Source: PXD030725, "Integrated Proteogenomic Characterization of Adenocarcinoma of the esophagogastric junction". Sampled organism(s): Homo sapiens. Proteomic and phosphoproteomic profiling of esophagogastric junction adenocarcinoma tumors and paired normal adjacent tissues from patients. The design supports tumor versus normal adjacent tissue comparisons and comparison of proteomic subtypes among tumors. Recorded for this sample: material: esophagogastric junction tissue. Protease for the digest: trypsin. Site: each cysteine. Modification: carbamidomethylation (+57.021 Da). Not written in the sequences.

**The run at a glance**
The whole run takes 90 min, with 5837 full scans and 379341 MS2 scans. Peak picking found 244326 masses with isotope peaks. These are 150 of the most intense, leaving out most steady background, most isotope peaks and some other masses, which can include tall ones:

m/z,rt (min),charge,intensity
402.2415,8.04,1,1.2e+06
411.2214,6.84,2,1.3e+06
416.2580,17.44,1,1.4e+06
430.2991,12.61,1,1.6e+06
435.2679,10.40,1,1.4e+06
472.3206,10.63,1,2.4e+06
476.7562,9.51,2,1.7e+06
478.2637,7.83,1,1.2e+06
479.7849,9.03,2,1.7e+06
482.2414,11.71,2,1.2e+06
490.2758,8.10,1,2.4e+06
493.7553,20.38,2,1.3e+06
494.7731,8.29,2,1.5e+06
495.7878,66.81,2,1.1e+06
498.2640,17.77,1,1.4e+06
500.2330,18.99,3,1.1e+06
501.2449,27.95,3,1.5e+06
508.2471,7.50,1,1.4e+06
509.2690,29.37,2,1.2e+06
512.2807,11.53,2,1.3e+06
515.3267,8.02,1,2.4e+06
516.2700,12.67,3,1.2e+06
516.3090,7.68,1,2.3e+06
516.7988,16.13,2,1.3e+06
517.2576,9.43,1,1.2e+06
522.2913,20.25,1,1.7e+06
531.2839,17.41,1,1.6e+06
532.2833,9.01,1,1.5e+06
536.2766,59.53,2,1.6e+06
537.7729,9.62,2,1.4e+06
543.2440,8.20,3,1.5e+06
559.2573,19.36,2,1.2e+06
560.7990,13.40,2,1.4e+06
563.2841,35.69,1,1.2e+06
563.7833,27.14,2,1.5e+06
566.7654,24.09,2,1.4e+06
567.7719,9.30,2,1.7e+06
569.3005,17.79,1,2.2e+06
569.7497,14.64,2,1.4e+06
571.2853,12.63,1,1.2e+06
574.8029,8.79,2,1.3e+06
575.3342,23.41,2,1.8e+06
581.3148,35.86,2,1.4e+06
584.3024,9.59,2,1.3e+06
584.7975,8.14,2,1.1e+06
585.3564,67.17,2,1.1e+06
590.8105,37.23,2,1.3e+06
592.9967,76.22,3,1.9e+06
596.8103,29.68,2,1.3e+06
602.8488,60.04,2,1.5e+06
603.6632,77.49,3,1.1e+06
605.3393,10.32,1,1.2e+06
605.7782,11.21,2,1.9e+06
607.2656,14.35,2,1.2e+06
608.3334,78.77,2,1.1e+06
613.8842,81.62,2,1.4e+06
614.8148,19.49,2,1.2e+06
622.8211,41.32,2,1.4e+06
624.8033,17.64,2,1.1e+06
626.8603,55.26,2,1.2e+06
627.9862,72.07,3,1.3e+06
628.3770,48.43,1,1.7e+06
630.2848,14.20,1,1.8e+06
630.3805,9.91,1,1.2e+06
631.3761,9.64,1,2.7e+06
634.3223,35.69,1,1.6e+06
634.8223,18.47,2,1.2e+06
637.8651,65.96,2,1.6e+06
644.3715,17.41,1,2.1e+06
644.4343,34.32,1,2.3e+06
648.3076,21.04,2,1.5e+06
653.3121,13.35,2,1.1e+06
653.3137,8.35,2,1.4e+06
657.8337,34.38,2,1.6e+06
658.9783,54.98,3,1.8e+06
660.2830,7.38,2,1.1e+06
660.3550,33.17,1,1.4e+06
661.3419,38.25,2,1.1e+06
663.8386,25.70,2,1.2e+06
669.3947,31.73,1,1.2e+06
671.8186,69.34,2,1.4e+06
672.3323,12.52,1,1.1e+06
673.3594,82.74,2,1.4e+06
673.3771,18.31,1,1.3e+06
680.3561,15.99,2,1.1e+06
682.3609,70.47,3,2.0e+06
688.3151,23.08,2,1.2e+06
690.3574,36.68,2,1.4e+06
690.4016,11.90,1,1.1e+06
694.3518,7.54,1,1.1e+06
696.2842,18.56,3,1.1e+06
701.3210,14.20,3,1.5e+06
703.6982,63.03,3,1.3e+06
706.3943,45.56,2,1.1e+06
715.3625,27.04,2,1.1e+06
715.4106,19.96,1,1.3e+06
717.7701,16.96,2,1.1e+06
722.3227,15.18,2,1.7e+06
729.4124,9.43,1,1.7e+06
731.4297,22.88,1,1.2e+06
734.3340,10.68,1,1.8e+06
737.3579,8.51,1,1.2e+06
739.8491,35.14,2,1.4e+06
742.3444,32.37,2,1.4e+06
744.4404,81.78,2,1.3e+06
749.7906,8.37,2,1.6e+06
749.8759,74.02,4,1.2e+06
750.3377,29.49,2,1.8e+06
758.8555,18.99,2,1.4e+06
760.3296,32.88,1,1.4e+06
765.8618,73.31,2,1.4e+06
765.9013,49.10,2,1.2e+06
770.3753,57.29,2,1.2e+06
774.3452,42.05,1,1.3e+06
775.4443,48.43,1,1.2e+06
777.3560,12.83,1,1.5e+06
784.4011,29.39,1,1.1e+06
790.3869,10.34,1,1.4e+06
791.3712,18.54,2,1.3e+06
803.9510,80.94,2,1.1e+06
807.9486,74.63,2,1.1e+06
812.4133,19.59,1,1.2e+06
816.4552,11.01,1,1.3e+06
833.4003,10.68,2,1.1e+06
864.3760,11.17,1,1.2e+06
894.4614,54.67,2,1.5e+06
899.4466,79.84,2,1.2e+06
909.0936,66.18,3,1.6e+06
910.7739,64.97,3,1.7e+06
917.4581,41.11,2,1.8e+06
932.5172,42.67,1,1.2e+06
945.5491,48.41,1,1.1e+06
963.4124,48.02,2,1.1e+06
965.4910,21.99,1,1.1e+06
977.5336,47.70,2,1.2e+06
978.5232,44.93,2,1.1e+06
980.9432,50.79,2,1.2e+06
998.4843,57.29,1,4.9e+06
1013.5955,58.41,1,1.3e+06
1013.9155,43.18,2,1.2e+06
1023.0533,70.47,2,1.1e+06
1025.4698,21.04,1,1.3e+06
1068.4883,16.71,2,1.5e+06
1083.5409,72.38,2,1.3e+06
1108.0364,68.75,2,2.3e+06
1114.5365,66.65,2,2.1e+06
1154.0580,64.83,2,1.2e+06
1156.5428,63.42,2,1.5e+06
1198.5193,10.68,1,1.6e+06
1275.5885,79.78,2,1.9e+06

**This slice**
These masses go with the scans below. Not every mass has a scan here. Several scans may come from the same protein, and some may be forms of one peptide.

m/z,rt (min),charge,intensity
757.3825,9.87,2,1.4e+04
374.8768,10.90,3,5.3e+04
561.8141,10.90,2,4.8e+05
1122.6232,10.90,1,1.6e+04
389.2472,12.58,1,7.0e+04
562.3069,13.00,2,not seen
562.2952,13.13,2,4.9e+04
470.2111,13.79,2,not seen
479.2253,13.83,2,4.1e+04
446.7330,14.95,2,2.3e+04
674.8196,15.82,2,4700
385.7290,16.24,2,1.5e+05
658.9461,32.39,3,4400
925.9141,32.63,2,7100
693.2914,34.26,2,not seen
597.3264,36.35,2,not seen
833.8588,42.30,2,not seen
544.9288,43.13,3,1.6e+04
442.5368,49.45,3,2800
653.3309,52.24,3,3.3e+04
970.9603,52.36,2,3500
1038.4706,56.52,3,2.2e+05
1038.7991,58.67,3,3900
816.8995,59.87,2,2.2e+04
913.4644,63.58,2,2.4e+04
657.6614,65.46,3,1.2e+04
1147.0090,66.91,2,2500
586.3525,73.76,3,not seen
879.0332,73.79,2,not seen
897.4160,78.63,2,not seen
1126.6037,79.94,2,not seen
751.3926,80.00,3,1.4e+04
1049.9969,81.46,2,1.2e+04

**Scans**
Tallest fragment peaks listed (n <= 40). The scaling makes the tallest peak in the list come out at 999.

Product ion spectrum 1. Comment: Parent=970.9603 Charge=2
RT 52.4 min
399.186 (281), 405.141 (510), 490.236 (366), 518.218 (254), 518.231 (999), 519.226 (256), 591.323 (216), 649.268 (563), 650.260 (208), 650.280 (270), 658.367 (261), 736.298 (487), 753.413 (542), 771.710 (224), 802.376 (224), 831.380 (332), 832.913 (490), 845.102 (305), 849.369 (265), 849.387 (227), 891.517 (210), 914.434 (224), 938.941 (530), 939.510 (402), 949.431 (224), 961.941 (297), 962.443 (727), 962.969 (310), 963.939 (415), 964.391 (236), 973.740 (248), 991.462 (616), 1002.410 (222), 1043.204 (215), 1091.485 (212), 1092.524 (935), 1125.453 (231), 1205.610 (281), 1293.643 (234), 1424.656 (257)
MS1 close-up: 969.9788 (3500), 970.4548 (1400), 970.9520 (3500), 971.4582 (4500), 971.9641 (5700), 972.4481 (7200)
Matched peaks:
b(3)	405.141
a(4)	490.236
b(4)	518.231
b(5)	649.268
b(6)	736.298
b(7)-18	831.380
y(14)^2	832.913
b(7)	849.387
parent-18^2	961.941
parent-17^2	962.443
y(8)	991.462
y(9)	1092.524
y(10)	1205.610
Peptide call: M[+15.9949]EQLMSITQEETESLR
Confidence: very likely
Alternative assignments: none in contention
Source protein: E3 ubiquitin-protein ligase LRSAM1 (LRSAM1, Q6UWE0)

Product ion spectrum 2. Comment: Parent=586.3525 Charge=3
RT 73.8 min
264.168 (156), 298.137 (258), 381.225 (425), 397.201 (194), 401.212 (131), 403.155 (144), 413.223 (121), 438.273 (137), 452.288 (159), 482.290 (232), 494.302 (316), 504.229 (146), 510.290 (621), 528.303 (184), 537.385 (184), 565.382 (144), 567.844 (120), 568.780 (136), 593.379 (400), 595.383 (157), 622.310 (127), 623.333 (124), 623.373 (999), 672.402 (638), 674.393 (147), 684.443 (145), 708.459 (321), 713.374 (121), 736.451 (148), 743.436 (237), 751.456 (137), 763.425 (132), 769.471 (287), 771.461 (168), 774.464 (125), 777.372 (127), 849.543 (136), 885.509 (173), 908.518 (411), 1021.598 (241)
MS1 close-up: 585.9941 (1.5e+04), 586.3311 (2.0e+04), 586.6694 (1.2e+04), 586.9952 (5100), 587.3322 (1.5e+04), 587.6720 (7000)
Matched peaks:
y(4)	510.290
b(10)^2	567.844
y(5)	623.373
y(6)	736.451
y(13)-18^2	743.436
b(9)	1021.598
Peptide call: RPLESKPVNILVYTK
Confidence: toss-up
Alternative assignments: none in contention
Source protein: Rho GTPase-activating protein 20 (ARHGAP20, Q9P2F6), if the peptide is right

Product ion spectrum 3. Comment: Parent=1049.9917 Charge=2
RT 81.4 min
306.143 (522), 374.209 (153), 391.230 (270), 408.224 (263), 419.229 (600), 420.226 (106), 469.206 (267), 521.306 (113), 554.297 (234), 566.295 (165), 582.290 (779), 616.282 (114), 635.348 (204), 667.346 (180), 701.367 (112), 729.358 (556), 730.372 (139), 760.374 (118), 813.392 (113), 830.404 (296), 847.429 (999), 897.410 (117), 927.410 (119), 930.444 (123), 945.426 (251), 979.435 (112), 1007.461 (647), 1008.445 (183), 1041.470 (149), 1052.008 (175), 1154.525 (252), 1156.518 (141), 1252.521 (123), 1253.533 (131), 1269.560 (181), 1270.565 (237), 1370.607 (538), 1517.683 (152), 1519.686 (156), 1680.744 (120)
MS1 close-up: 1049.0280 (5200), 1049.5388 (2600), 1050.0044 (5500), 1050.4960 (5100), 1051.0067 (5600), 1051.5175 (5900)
Matched peaks:
b(3)	306.143
a(4)	391.230
y(3)	408.224
b(4)	419.229
y(4)	521.306
a(5)	554.297
b(5)	582.290
y(5)	635.348
a(6)	701.367
b(6)	729.358
b(7)	830.404
y(7)	847.429
y(14)^2	897.410
b(8)-18	927.410
b(8)	945.426
y(8)	1007.461
parent-17^2	1041.470
y(9)	1154.525
b(10)	1252.521
b(10)+i	1253.533
y(10)	1269.560
y(10)+i	1270.565
y(11)	1370.607
y(12)	1517.683
y(13)	1680.744
Peptide call: AAYIYFTDFCPDNLFNK
Confidence: near certain
Alternative assignments: none in contention
Source protein: Syntaxin-binding protein 3 (STXBP3, O00186)

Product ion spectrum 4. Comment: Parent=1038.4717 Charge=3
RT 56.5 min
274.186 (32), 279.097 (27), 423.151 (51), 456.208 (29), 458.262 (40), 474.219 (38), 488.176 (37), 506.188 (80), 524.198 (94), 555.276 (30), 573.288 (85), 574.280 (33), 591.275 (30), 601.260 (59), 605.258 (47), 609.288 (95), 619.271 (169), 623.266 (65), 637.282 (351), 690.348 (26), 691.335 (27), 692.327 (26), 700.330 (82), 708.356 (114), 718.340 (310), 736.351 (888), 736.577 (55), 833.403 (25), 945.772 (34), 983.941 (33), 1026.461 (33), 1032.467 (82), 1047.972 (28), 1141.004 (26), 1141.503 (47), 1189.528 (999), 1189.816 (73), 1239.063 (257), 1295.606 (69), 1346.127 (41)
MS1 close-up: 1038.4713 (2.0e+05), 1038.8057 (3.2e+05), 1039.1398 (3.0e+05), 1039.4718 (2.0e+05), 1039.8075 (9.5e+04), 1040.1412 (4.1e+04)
Matched peaks:
y(2)	274.186
b(2)	279.097
b(4)	423.151
b(5)-18	506.188
b(5)	524.198
a(6)	609.288
b(6)-18	619.271
b(6)	637.282
a(7)	708.356
b(7)-18	718.340
b(7)	736.351
b(8)	833.403
y(25)^3	945.772
y(16)^2	983.941
parent-18^3	1032.467
y(17)^2	1047.972
y(19)^2	1141.004
y(19)^2+i	1141.503
y(20)^2	1189.528
y(21)^2	1239.063
y(22)^2	1295.606
y(23)^2	1346.127
Peptide call: YDGSTIVPGEQGAEYQHFIQQCTDDVR
Confidence: very likely
Alternative assignments: none in contention
Source protein: Coactosin-like protein (COTL1, Q14019)

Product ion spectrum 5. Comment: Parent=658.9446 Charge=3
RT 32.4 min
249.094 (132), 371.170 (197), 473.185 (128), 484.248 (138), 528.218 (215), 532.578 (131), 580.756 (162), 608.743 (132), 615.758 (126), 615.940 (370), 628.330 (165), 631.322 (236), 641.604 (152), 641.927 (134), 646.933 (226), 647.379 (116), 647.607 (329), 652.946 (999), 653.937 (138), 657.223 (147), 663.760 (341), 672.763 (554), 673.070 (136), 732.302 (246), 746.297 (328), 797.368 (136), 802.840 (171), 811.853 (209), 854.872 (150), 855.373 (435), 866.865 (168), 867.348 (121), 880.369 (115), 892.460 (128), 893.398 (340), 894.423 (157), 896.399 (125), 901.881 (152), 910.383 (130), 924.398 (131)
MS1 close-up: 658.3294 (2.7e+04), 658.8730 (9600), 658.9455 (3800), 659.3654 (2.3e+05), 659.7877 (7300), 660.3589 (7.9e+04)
Matched peaks:
b(2)-18	249.094
y(3)	371.170
b(7)^2	473.185
y(4)	484.248
y(5)	631.322
parent-18^3	652.946
b(10)-18^2	663.760
b(10)^2	672.763
b(11)^2	746.297
y(12)^2	797.368
b(12)^2	802.840
y(13)^2	854.872
b(13)^2	866.865
y(7)	893.398
b(14)-17^2	901.881
b(14)^2	910.383
Peptide call: EHDYRDEHFDFIQSH
Confidence: near certain
Alternative assignments: none in contention
Source protein: Cytoplasmic dynein 1 light intermediate chain 1 (DYNC1LI1, Q9Y6G9)

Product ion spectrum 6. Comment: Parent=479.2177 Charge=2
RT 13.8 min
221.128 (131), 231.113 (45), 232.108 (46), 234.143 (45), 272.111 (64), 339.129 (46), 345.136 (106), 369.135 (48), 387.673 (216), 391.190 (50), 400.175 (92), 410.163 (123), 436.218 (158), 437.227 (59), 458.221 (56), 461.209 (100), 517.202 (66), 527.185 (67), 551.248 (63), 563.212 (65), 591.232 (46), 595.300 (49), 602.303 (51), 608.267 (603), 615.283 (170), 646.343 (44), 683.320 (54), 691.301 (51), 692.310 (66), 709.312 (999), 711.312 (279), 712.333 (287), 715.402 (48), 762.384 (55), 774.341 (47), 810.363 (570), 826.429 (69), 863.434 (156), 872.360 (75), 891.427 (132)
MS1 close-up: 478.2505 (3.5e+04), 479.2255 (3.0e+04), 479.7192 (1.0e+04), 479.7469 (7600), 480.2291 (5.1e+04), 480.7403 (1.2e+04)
Matched peaks:
a(2)	221.128
b(2)-18	231.113
y(2)	234.143
int. TGDA	345.136
y(4)	436.218
y(5)	551.248
y(6)-17	591.232
y(6)	608.267
y(7)-18	691.301
y(7)	709.312
y(8)	810.363
Peptide call: FTTGDAMSK
Confidence: near certain
Alternative assignments: none in contention
Source protein: Coactosin-like protein (COTL1, Q14019)

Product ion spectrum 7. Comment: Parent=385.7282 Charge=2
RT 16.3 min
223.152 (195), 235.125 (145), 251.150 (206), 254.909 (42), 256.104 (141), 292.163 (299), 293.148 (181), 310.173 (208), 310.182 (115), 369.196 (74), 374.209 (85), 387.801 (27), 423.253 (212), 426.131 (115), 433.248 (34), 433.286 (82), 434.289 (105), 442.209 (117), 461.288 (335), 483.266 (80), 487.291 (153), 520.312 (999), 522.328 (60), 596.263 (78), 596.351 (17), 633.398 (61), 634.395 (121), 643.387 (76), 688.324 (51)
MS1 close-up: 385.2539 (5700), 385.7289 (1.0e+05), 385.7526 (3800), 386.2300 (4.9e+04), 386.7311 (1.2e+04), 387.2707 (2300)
Matched peaks: nothing assigned
Peptide call: not identified

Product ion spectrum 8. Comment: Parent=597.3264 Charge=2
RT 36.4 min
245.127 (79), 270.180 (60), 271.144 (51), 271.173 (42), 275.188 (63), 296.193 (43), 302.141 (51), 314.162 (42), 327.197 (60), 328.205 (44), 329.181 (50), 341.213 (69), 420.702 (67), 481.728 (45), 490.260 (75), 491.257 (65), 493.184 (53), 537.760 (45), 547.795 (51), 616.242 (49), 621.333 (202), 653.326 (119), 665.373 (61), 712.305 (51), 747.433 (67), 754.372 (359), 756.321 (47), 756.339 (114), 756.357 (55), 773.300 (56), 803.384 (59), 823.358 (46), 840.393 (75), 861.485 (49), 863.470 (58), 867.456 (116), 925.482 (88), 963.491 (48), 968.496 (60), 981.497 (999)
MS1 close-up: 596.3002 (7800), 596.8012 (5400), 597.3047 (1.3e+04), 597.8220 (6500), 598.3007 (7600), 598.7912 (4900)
Matched peaks:
b(3)	270.180
int. GGIT	329.181
y(4)	490.260
y(9)^2	491.257
y(10)^2	547.795
y(5)	653.326
y(6)	754.372
y(7)	867.456
y(9)-18	963.491
y(9)	981.497
Peptide call: VIGGITYSEVR
Confidence: near certain
Alternative assignments: none in contention
Source protein: Syntaxin-binding protein 3 (STXBP3, O00186)

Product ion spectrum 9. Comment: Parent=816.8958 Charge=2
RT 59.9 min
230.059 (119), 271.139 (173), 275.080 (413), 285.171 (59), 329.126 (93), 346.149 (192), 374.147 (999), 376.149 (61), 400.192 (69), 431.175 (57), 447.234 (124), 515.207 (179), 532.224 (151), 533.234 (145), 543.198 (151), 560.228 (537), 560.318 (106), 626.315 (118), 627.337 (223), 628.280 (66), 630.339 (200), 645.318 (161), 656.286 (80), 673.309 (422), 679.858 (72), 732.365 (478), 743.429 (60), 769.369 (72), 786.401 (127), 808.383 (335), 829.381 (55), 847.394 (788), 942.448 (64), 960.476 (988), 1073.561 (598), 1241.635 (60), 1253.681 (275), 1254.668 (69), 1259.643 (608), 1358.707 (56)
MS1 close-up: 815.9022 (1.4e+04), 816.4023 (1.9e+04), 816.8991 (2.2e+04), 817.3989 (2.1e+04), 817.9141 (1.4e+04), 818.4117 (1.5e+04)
Matched peaks:
b(2)	275.080
b(3)	374.147
y(3)	447.234
b(4)-17	543.198
b(4)	560.228
y(4)	560.318
a(5)	645.318
b(5)-17	656.286
b(5)	673.309
y(11)^2	679.858
y(6)	732.365
b(6)-17	769.369
b(6)	786.401
parent-17^2	808.383
y(7)-18	829.381
y(7)	847.394
y(8)	960.476
y(9)	1073.561
y(10)-18	1241.635
y(10)	1259.643
y(11)	1358.707
Peptide call: CNVWILDGDLYHK
Confidence: near certain
Alternative assignments: none in contention
Source protein: Cytoplasmic dynein 1 light intermediate chain 1 (DYNC1LI1, Q9Y6G9) (or a close relative)

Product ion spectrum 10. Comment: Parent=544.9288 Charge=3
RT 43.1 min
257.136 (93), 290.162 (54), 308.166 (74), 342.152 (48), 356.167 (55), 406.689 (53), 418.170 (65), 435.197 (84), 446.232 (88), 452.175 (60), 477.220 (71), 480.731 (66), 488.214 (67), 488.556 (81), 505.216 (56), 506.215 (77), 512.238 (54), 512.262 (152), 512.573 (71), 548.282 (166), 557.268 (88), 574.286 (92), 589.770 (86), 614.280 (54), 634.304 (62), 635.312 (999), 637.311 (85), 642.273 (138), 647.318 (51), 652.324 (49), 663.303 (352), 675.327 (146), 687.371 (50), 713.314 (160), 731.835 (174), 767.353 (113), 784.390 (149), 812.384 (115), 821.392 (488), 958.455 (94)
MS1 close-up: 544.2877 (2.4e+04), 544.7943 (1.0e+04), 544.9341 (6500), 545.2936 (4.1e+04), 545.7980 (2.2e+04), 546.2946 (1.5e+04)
Matched peaks:
b(3)-18	290.162
b(3)	308.166
int. HFG	342.152
int. AHF	356.167
b(7)^2	406.689
y(3)-17	418.170
y(3)	435.197
int. HFGY	505.216
b(5)	512.262
y(4)	548.282
y(9)^2	589.770
y(5)	635.312
y(10)^2	663.303
b(6)	675.327
y(11)^2	731.835
y(12)^2	767.353
b(7)	812.384
y(6)	821.392
y(7)	958.455
Peptide call: VAHFGYHWSLMER
Confidence: near certain
Alternative assignments: none in contention
Source protein: NADH dehydrogenase [ubiquinone] 1 alpha subcomplex subunit 1 (NDUFA1, O15239)

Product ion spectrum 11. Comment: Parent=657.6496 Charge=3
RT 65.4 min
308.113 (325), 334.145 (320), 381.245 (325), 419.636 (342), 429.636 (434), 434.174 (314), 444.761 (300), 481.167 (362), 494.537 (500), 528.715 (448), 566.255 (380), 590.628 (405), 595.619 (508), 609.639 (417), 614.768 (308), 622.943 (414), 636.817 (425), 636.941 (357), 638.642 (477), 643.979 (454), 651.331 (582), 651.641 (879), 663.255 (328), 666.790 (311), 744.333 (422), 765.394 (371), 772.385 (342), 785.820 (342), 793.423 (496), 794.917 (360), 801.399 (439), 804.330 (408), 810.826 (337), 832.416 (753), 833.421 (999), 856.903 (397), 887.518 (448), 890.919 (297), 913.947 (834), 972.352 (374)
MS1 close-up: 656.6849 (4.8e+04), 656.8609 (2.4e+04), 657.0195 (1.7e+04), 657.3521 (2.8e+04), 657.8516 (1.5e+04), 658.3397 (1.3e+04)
Matched peaks: nothing assigned
Peptide call: no reliable match

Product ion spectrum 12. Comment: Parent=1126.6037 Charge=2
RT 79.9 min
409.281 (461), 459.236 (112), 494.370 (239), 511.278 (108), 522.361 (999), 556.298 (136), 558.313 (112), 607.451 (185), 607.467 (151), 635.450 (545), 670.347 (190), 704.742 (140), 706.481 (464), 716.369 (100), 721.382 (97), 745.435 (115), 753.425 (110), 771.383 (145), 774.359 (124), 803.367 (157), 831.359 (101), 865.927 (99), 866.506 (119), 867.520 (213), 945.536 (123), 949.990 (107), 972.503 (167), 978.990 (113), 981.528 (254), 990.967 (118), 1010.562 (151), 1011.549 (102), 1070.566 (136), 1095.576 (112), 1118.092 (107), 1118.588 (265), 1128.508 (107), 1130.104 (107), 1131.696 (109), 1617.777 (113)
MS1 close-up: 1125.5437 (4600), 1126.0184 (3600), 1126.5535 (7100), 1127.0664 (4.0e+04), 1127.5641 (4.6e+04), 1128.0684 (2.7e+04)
Matched peaks:
b(4)	409.281
a(5)	494.370
b(5)	522.361
y(4)	556.298
a(6)	607.451
b(6)	635.450
y(5)	670.347
b(7)	706.481
y(6)	771.383
y(15)^2	865.927
b(8)	866.506
y(8)	981.528
b(10)	1010.562
y(9)	1095.576
parent-17^2	1118.092
parent-17^2+i	1118.588
y(14)	1617.777
Peptide call: IPVVLLACGSFNPITNMHLR
Confidence: near certain
Alternative assignments: none in contention
Source protein: Nicotinamide/nicotinic acid mononucleotide adenylyltransferase 3 (NMNAT3, Q96T66)

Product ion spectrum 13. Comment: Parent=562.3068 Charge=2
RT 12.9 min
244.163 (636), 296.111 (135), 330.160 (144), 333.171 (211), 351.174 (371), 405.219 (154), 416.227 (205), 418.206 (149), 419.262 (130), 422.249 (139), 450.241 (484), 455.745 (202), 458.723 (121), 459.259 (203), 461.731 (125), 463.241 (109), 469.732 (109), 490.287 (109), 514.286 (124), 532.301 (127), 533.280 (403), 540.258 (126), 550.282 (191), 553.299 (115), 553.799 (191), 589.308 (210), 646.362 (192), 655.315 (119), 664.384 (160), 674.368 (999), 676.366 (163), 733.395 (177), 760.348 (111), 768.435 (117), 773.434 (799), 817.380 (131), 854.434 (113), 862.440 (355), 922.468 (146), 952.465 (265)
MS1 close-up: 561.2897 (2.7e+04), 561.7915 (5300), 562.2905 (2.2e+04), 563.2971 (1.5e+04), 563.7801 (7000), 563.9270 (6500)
Matched peaks:
y(2)	244.163
int. LSQ[+0.9840]	330.160
b(3)	351.174
a(4)	422.249
b(4)	450.241
y(8)^2	455.745
b(5)-18	533.280
parent-18^2	553.299
b(6)-18	646.362
y(6)	674.368
b(7)-18	733.395
y(7)	773.434
b(8)-18	862.440
Peptide call: VNHVTLSQ[+0.9840]PK
Confidence: near certain
Alternative assignments: none in contention
Source protein: Beta-2-microglobulin (B2M, P61769)

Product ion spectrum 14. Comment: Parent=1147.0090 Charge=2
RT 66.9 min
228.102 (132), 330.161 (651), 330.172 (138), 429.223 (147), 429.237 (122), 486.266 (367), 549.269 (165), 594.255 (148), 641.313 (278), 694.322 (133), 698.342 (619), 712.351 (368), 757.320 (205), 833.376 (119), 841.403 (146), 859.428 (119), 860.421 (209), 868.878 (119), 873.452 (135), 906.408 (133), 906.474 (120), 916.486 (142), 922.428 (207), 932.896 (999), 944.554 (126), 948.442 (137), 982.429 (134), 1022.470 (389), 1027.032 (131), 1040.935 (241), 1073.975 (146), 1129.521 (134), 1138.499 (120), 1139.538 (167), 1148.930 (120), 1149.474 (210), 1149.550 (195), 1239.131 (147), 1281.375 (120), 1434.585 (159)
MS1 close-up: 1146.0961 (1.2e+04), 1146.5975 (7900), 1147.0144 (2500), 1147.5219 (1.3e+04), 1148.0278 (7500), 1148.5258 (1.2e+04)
Matched peaks:
b(3)	330.161
b(4)	429.237
y(5)	486.266
int. PDAFY	594.255
b(6)	641.313
y(7)	698.342
b(7)	712.351
int. PDAFYY	757.320
b(8)-18	841.403
b(8)	859.428
y(16)^2	932.896
y(9)	948.442
y(17)^2	982.429
b(9)	1022.470
parent-17^2	1138.499
y(12)	1434.585
Peptide call: TLDVPDAFYYCYSPDPGNAK
Confidence: very likely
Alternative assignments: none in contention
Source protein: Syntaxin-binding protein 3 (STXBP3, O00186)

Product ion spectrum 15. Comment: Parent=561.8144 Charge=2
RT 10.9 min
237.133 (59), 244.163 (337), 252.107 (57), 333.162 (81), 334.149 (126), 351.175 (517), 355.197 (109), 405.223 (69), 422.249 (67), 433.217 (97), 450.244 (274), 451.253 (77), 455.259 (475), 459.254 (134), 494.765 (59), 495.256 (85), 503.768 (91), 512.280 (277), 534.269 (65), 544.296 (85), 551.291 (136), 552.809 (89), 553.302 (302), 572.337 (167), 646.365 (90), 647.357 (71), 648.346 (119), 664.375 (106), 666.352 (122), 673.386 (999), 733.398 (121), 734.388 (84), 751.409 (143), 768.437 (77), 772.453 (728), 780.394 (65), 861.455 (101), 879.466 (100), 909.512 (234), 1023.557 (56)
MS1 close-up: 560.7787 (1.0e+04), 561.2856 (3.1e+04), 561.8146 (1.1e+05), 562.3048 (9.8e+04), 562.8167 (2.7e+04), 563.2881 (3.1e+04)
Against scan 13, the neutral mass is about 0.98 Da lighter. The peaks in common include that scan's b(3), b(4) and y(2). Moved by the same mass, divided by the ion's charge: scan 13's y(6) to 673.386, y(7) to 772.453, y(8)^2 to 455.259.
Matched peaks:
int. HV	237.133
y(2)	244.163
int. NH	252.107
b(3)-18	333.162
b(3)-17	334.149
b(3)	351.175
y(3)-17	355.197
a(4)	422.249
b(4)-17	433.217
b(4)	450.244
y(8)^2	455.259
y(4)	459.254
y(9)-17^2	503.768
y(9)^2	512.280
b(5)-17	534.269
b(5)	551.291
parent-18^2	552.809
parent-17^2	553.302
y(5)	572.337
b(6)-18	646.365
b(6)	664.375
y(6)	673.386
b(7)-18	733.398
b(7)	751.409
y(7)	772.453
b(8)-18	861.455
b(8)	879.466
y(8)	909.512
y(9)	1023.557
Peptide call: VNHVTLSQPK
Confidence: near certain
Alternative assignments: none in contention
Source protein: Beta-2-microglobulin (B2M, P61769)

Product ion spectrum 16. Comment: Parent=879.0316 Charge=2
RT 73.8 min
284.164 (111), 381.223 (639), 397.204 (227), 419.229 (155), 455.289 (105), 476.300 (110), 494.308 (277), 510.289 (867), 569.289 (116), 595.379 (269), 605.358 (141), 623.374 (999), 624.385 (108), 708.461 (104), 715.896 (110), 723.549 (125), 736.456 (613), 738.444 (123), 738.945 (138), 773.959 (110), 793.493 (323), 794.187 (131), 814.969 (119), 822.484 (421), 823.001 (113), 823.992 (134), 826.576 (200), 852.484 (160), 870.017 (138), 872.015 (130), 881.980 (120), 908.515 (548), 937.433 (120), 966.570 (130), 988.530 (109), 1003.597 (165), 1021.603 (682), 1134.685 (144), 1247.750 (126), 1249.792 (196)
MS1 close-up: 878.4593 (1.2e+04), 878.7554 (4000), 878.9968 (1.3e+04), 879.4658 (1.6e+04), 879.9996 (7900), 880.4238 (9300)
Matched peaks:
y(3)	381.223
int. PAEV	397.204
y(4)-18	476.300
y(4)	494.308
b(5)	510.289
a(6)	595.379
b(6)-18	605.358
b(6)	623.374
a(7)	708.461
b(7)	736.456
y(7)	793.493
parent-17^2	870.017
y(9)-17	1003.597
Peptide call: IPAEVLILNSIVLPHK as its M+1 isotope
Confidence: likely
Alternative assignments: none in contention
Source protein: Mannose-1-phosphate guanylyltransferase regulatory subunit alpha (GMPPA, Q96IJ6), if the peptide is right

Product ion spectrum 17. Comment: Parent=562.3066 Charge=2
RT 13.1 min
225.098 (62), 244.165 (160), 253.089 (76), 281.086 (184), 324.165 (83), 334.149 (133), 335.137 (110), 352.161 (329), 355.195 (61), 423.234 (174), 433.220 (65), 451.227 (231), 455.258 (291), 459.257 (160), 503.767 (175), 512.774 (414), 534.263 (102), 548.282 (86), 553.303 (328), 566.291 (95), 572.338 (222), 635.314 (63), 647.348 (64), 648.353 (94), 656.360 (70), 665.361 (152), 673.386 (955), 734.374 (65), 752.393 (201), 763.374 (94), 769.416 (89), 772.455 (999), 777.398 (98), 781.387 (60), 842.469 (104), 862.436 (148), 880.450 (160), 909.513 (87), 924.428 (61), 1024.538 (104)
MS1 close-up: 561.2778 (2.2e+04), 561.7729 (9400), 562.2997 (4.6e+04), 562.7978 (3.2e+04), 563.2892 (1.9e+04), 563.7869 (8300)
Against scan 15, this peptide measures about 0.98 Da heavier. Shared peaks include that scan's y(2), y(4), y(5), y(6), y(7), y(8) and y(8)^2. Moved by the same mass: that scan's b(3) to 352.161, b(4) to 451.227, b(6) to 665.361, b(7) to 752.393, b(8) to 880.450.
Matched peaks:
y(2)	244.165
a(3)	324.165
b(3)-18	334.149
b(3)-17	335.137
b(3)	352.161
y(3)-17	355.195
a(4)	423.234
b(4)-18	433.220
b(4)	451.227
y(8)^2	455.258
y(4)	459.257
y(9)-18^2	503.767
y(9)^2	512.774
b(5)-18	534.263
parent-18^2	553.303
y(5)	572.338
b(6)-18	647.348
y(6)-17	656.360
b(6)	665.361
y(6)	673.386
b(7)	752.393
y(7)	772.455
b(8)-18	862.436
b(8)	880.450
y(8)	909.513
y(9)	1024.538
Peptide call: VN[+0.9840]HVTLSQPK
Confidence: near certain
Alternative assignments: none in contention
Source protein: Beta-2-microglobulin (B2M, P61769)

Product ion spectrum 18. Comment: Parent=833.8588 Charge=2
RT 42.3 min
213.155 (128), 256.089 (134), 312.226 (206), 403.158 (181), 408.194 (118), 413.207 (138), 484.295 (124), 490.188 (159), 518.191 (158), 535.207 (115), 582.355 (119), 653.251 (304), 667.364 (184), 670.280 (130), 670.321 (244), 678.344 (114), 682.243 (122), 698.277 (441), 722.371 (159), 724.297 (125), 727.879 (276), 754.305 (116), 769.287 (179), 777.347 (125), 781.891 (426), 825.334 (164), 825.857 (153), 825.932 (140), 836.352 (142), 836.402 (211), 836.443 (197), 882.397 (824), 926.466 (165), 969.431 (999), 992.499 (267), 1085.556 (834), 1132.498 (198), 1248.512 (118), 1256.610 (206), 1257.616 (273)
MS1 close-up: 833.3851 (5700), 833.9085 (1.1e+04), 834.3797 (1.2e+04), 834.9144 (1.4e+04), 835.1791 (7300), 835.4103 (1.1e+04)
Matched peaks:
b(3)-18	256.089
b(4)-18	403.158
y(3)	408.194
b(5)-17	518.191
b(5)	535.207
a(6)	670.280
y(5)	670.321
b(6)	698.277
parent-17^2	825.334
y(7)	882.397
y(8)	969.431
y(9)	1132.498
Peptide call: DGTFNYSPDVYCTK
Confidence: very likely
Alternative assignments: none in contention
Source protein: RING finger protein unkempt homolog (UNK, Q9C0B0)

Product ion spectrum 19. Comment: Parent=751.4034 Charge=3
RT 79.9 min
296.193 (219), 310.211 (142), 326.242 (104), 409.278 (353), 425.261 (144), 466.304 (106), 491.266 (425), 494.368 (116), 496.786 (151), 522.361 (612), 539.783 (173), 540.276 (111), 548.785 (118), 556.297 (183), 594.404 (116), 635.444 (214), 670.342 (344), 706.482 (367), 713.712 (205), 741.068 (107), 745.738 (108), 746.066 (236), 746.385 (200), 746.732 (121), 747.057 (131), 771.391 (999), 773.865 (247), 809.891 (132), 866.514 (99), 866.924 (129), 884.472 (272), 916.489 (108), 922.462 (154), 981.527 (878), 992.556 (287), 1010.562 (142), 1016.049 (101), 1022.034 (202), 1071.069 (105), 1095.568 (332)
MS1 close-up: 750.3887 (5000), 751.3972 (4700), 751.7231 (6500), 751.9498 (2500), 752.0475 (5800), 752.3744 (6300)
The same neutral mass as scan 12, at another charge and at about the same time. The peaks in common include scan 12's b(7), b(8), b(10), y(4), y(5), y(6), y(8) and y(9).
Matched peaks:
int. PVV	296.193
b(3)	310.211
int. VLL	326.242
b(4)	409.278
y(3)	425.261
y(8)^2	491.266
a(5)	494.368
b(5)	522.361
y(9)-17^2	539.783
y(4)	556.297
b(6)	635.444
y(5)	670.342
b(7)	706.482
y(19)^3	713.712
parent-17^3	745.738
parent-17^3+i	746.066
y(6)	771.391
y(13)^2	773.865
b(8)	866.514
y(7)	884.472
y(16)^2	922.462
y(8)	981.527
b(10)-18	992.556
b(10)	1010.562
y(9)	1095.568
Peptide call: IPVVLLACGSFNPITNMHLR
Confidence: very likely
Alternative assignments: none in contention
Source protein: Nicotinamide/nicotinic acid mononucleotide adenylyltransferase 3 (NMNAT3, Q96T66)

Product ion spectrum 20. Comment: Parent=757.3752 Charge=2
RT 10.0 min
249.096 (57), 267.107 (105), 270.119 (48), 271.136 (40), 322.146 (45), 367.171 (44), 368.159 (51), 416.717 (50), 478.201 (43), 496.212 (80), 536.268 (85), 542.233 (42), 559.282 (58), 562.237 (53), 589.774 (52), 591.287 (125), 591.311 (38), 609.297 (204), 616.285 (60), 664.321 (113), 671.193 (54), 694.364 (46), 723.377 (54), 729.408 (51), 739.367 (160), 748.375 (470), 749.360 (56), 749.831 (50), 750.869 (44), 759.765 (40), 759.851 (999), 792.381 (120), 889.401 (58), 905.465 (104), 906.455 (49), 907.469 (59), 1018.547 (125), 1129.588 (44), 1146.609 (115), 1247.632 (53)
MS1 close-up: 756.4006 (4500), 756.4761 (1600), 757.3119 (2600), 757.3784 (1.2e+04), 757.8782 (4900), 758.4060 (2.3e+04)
Matched peaks:
b(2)-18	249.096
b(2)	267.107
int. HTQ	367.171
b(3)	368.159
b(7)-18^2	416.717
b(4)-18	478.201
b(4)	496.212
y(5)	536.268
b(5)-18	591.287
b(5)	609.297
y(6)	664.321
parent-18^2	748.375
y(7)	792.381
y(8)	905.465
y(9)	1018.547
y(10)-17	1129.588
y(10)	1146.609
Peptide call: EHTQLLQQSSSQK
Confidence: near certain
Alternative assignments: none in contention
Source protein: E3 ubiquitin-protein ligase LRSAM1 (LRSAM1, Q6UWE0)

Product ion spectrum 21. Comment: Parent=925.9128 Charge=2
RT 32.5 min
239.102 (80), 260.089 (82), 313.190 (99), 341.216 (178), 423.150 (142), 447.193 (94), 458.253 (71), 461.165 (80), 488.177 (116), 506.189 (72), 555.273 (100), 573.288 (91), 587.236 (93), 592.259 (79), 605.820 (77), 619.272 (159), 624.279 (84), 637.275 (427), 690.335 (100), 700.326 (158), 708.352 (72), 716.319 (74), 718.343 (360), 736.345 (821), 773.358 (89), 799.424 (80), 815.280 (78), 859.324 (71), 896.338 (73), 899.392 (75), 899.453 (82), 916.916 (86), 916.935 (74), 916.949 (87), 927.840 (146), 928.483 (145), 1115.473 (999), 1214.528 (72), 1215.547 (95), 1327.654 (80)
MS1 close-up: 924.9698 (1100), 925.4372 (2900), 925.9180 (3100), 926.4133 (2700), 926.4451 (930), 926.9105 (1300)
Against scan 4, this peptide measures about 1262.58 Da lighter. Shared peaks include scan 4's b(4), b(6) and b(7).
Matched peaks:
b(4)	423.150
y(3)	447.193
b(5)-18	506.189
b(6)-18	619.272
b(6)	637.275
a(7)	708.352
b(7)-18	718.343
b(7)	736.345
parent-18^2	916.916
y(10)	1115.473
y(11)	1214.528
y(12)	1327.654
Peptide call: YDGSTIVPGEQGAEYQH
Confidence: very likely
Alternative assignments: none in contention
Source protein: Coactosin-like protein (COTL1, Q14019)

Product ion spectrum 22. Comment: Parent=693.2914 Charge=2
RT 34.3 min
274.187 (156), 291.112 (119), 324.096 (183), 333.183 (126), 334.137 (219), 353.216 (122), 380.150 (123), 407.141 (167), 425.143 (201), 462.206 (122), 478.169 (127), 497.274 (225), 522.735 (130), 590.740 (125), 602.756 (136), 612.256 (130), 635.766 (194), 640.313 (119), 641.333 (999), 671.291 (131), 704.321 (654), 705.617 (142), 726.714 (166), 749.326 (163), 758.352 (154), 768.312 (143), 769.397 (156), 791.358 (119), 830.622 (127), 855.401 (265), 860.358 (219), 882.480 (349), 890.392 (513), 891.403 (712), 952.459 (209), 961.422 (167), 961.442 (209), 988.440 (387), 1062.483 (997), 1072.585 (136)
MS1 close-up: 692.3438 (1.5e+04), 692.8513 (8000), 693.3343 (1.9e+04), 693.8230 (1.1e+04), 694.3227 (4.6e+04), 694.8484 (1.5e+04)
Matched peaks:
y(2)	274.187
b(2)	324.096
b(3)-18	407.141
b(3)	425.143
b(4)-18	478.169
y(9)-18^2	522.735
y(10)-18^2	602.756
y(6)	704.321
y(7)	890.392
y(8)	961.442
y(9)	1062.483
Peptide call: YCTAWDEADVR
Confidence: near certain
Alternative assignments: none in contention
Source protein: Glucose-6-phosphate exchanger SLC37A1 (SLC37A1, P57057)

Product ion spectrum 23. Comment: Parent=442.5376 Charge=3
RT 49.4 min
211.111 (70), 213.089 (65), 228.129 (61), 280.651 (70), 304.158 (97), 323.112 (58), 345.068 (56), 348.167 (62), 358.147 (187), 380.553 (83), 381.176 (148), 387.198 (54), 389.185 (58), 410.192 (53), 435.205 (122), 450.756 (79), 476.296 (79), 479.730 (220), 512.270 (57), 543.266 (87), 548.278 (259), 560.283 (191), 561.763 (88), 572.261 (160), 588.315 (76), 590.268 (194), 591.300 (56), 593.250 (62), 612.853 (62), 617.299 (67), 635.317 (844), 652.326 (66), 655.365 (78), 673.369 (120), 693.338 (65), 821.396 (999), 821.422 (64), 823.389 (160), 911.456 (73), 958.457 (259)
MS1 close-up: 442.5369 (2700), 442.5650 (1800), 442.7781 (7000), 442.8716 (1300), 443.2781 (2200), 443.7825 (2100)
Against scan 10, the neutral mass is about 307.17 Da lighter. The peaks in common include that scan's y(3), y(4), y(5), y(6) and y(7).
Matched peaks:
y(2)	304.158
int. GYH	358.147
y(3)	435.205
y(7)^2	479.730
y(4)	548.278
y(5)-18	617.299
y(5)	635.317
y(6)	821.396
y(7)	958.457
Peptide call: FGYHWSLMER
Confidence: near certain
Alternative assignments: none in contention
Source protein: NADH dehydrogenase [ubiquinone] 1 alpha subcomplex subunit 1 (NDUFA1, O15239)

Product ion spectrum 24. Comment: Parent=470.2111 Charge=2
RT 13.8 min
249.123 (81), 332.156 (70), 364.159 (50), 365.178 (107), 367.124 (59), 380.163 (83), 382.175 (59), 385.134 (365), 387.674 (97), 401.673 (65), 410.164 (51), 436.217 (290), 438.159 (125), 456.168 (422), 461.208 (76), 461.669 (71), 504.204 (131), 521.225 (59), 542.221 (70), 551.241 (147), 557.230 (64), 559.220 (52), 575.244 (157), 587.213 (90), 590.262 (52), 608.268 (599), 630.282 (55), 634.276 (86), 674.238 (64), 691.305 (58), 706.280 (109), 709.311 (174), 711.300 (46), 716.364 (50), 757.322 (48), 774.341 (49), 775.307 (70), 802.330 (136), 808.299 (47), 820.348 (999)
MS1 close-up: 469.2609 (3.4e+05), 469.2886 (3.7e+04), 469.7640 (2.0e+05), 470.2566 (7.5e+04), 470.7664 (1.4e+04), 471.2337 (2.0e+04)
Against scan 6, the neutral mass is about 18.01 Da lighter. The peaks in common include that scan's y(4), y(5), y(6) and y(7).
Matched peaks:
b(3)	332.156
y(3)	365.178
y(8)-18^2	387.674
y(4)	436.217
parent-18^2	461.208
b(5)	504.204
y(5)	551.241
b(6)-18	557.230
b(6)	575.244
y(6)-18	590.262
y(6)	608.268
y(7)-18	691.305
b(7)	706.280
y(7)	709.311
y(8)-18	774.341
b(8)-18	775.307
Peptide call: FT[-18.0106]TGDAMSK
Confidence: likely
Alternative assignments: FTT[-18.0106]GDAMSK - long shot
Source protein: Coactosin-like protein (COTL1, Q14019)

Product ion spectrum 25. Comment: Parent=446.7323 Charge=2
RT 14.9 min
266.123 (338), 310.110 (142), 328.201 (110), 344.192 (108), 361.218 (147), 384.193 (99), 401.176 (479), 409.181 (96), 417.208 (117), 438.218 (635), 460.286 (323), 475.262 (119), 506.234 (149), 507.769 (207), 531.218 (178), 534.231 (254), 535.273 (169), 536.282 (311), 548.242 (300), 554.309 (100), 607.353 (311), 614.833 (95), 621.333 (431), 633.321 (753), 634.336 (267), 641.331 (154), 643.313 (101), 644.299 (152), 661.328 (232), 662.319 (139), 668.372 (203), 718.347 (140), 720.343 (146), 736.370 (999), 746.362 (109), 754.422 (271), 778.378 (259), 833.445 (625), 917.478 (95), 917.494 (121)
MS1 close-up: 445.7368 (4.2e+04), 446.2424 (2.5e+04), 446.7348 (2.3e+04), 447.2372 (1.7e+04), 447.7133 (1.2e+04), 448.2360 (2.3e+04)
Matched peaks:
b(3)	401.176
parent-17^2	438.218
y(4)-17	475.262
b(4)-17	531.218
b(4)	548.242
y(5)	621.333
b(5)-18	643.313
b(5)-17	644.299
b(5)	661.328
b(6)	718.347
Peptide call: RDEFLGR
Confidence: near certain
Alternative assignments: none in contention
Source protein: Mitochondrial disaggregase (CLPB, Q9H078)

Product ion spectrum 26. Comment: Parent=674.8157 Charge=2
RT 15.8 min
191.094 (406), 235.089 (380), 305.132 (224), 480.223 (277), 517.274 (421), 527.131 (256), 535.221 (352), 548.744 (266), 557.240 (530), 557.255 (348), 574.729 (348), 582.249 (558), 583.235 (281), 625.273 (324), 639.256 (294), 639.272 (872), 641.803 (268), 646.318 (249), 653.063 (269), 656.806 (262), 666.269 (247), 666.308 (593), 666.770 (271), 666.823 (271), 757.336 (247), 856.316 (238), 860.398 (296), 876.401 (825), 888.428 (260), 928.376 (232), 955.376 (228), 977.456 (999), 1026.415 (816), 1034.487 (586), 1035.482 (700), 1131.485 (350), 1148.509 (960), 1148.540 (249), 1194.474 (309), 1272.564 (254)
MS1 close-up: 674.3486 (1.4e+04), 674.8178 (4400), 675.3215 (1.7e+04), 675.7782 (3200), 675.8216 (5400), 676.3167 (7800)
Matched peaks:
y(8)-18^2	480.223
y(4)	517.274
b(6)-17	557.255
y(5)	646.318
parent-17^2	666.308
y(6)-18	757.336
y(7)	876.401
y(8)	977.456
y(9)	1034.487
y(9)+i	1035.482
y(10)-17	1131.485
y(10)	1148.509
Peptide call: SINGTTEENLDR
Confidence: near certain
Alternative assignments: none in contention
Source protein: Syntaxin-binding protein 3 (STXBP3, O00186)

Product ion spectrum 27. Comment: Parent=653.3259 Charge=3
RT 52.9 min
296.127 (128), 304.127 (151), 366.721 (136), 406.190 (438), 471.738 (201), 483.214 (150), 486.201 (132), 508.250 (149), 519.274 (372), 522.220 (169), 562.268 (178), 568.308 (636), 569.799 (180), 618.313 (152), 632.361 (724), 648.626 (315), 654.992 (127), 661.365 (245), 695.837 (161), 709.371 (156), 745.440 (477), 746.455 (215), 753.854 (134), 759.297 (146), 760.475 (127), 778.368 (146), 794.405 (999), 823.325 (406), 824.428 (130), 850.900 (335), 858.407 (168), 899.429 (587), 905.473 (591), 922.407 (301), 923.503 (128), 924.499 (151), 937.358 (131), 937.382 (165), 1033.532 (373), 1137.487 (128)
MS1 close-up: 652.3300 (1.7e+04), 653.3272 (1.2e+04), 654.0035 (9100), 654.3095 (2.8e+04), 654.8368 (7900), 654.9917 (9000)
Matched peaks:
y(4)	406.190
int. PEMQ	486.201
y(5)	519.274
b(5)	568.308
y(6)	632.361
y(12)^2	695.837
y(7)	745.440
b(7)	794.405
y(15)^2	858.407
y(8)	905.473
y(9)	1033.532
Peptide call: NKPLDPEMQCLLLSDGK
Confidence: near certain
Alternative assignments: none in contention
Source protein: Glucose-6-phosphate exchanger SLC37A1 (SLC37A1, P57057)

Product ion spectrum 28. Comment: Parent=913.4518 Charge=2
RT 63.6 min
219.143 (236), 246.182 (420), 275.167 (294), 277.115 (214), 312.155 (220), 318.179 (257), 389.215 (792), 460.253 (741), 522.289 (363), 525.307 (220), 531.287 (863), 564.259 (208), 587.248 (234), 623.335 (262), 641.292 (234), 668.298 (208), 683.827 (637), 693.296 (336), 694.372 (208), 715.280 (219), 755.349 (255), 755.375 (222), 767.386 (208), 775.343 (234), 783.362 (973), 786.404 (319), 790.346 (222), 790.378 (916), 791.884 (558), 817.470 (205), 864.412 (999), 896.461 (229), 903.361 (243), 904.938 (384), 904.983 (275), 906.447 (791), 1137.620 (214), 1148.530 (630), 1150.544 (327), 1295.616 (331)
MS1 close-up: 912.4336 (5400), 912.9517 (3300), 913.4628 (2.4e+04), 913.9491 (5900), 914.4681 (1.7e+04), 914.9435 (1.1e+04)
Matched peaks:
y(2)	246.182
int. FE	277.115
b(3)	318.179
b(4)	389.215
b(5)	460.253
y(4)	522.289
b(6)	531.287
y(5)	623.335
y(11)^2	683.827
y(6)	783.362
y(14)^2	790.378
y(7)	896.461
parent-17^2	904.938
y(9)	1148.530
y(10)	1295.616
Peptide call: VFAAAAFDHICTFEVK
Confidence: near certain
Alternative assignments: none in contention
Source protein: EPM2A-interacting protein 1 (EPM2AIP1, Q7L775)

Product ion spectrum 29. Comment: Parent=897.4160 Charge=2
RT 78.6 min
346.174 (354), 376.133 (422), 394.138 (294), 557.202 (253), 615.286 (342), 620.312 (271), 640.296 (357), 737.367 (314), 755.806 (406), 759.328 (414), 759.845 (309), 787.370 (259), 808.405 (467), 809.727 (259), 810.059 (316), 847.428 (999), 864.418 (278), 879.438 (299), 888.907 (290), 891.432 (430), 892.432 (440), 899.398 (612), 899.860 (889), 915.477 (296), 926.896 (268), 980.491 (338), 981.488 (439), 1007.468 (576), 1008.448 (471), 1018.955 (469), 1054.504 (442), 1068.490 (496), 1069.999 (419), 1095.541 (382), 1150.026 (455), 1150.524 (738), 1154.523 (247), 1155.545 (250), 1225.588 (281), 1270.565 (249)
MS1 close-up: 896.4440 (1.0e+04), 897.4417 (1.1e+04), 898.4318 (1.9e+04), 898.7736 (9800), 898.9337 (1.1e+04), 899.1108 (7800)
Relative to scan 3, this peptide measures about 305.15 Da lighter. Recurring here: scan 3's y(7), y(8) and y(9).
Matched peaks:
b(5)	640.296
y(12)^2	759.328
b(6)	787.370
y(7)	847.428
parent-17^2	888.907
y(8)	1007.468
y(9)	1154.523
Peptide call: IYFTDFCPDNLFNK
Confidence: likely
Alternative assignments: none in contention
Source protein: Syntaxin-binding protein 3 (STXBP3, O00186), if the peptide is right

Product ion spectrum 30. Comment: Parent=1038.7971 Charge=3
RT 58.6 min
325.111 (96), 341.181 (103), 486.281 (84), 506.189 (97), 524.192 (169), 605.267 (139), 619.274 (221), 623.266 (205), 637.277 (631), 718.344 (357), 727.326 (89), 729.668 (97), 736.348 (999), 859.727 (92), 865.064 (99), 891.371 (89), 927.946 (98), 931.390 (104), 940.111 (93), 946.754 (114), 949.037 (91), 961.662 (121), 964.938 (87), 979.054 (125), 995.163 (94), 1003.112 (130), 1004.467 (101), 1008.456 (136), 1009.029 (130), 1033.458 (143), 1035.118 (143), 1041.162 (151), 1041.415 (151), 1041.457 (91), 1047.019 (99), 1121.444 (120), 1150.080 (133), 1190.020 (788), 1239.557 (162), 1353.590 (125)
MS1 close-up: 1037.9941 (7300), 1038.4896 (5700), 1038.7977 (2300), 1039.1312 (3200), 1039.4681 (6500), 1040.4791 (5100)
Matched peaks:
b(5)-18	506.189
b(5)	524.192
b(6)-18	619.274
b(6)	637.277
b(7)-18	718.344
b(7)	736.348
y(20)^2	1190.020
y(21)^2	1239.557
Peptide call: YDGSTIVPGEQGAEYQHFIQQCTDDVR[+0.9840]
Confidence: long shot
Alternative assignments: YDGSTIVPGEQGAEYQHFIQ[+0.9840]QCTDDVR - long shot; YDGSTIVPGEQGAEYQHFIQQ[+0.9840]CTDDVR - long shot; YDGSTIVPGEQGAEYQ[+0.9840]HFIQQCTDDVR - long shot
Source protein: Coactosin-like protein (COTL1, Q14019), if the peptide is right

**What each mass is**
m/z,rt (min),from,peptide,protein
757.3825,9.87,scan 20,EHTQLLQQSSSQK,LRSAM1
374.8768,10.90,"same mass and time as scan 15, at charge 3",VNHVTLSQPK,B2M
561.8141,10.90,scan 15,VNHVTLSQPK,B2M
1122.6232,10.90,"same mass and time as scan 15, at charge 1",VNHVTLSQPK,B2M
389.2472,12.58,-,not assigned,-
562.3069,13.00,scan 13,VNHVTLSQ[+0.9840]PK,B2M
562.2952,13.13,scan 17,VN[+0.9840]HVTLSQPK,B2M
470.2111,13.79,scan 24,FT[-18.0106]TGDAMSK (site uncertain),COTL1
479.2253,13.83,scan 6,FTTGDAMSK,COTL1
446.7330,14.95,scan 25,RDEFLGR,CLPB
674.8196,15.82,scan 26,SINGTTEENLDR,STXBP3
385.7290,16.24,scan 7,not assigned,-
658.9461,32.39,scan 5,EHDYRDEHFDFIQSH,DYNC1LI1
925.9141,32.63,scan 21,YDGSTIVPGEQGAEYQH,COTL1
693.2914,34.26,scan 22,YCTAWDEADVR,SLC37A1
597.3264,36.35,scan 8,VIGGITYSEVR,STXBP3
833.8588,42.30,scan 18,DGTFNYSPDVYCTK,UNK
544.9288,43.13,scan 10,VAHFGYHWSLMER,NDUFA1
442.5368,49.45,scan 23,FGYHWSLMER,NDUFA1
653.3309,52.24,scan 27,NKPLDPEMQCLLLSDGK,SLC37A1
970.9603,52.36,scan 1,M[+15.9949]EQLMSITQEETESLR,LRSAM1
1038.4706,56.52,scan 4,YDGSTIVPGEQGAEYQHFIQQCTDDVR,COTL1
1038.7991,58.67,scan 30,YDGSTIVPGEQGAEYQHFIQQCTDDVR[+0.9840] (only a guess),"COTL1, if the peptide is right"
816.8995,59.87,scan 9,CNVWILDGDLYHK,DYNC1LI1 (or a close relative)
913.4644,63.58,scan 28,VFAAAAFDHICTFEVK,EPM2AIP1
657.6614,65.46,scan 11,not assigned,-
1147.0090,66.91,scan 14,TLDVPDAFYYCYSPDPGNAK,STXBP3
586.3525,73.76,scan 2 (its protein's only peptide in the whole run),RPLESKPVNILVYTK (uncertain),"ARHGAP20, if the peptide is right (rests on one peptide)"
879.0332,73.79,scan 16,IPAEVLILNSIVLPHK as its M+1 isotope (uncertain),"GMPPA, if the peptide is right"
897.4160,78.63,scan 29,IYFTDFCPDNLFNK (uncertain),"STXBP3, if the peptide is right"
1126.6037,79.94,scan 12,IPVVLLACGSFNPITNMHLR,NMNAT3
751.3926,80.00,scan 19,IPVVLLACGSFNPITNMHLR,NMNAT3
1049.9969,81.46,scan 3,AAYIYFTDFCPDNLFNK,STXBP3

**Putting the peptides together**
- Scans 1 and 20: 2 peptides of E3 ubiquitin-protein ligase LRSAM1 (LRSAM1, Q6UWE0). These scans cover residues 280-292 and 366-381 of its 723 residues.
- Scans 3, 8, 14 and 26: 4 peptides of Syntaxin-binding protein 3 (STXBP3, O00186). These scans cover residues 105-121, 149-168, 414-425 and 535-545 of its 592 residues. Scan 29 may belong here too.
- Scans 4, 6, 21 and 24: 3 peptides of Coactosin-like protein (COTL1, Q14019). These scans cover residues 31-57 and 64-72 of its 142 residues. Scan 30 may belong here too.
- Scans 5 and 9: 2 peptides of Cytoplasmic dynein 1 light intermediate chain 1 (DYNC1LI1, Q9Y6G9). These scans cover residues 117-129 and 256-270 of its 523 residues. 1 of the peptides could also come from a close relative.
- Scans 10 and 23: 2 peptides of NADH dehydrogenase [ubiquinone] 1 alpha subcomplex subunit 1 (NDUFA1, O15239). These scans cover residues 38-50 of its 70 residues.
- Scans 22 and 27: 2 peptides of Glucose-6-phosphate exchanger SLC37A1 (SLC37A1, P57057). These scans cover residues 52-62 and 280-296 of its 533 residues.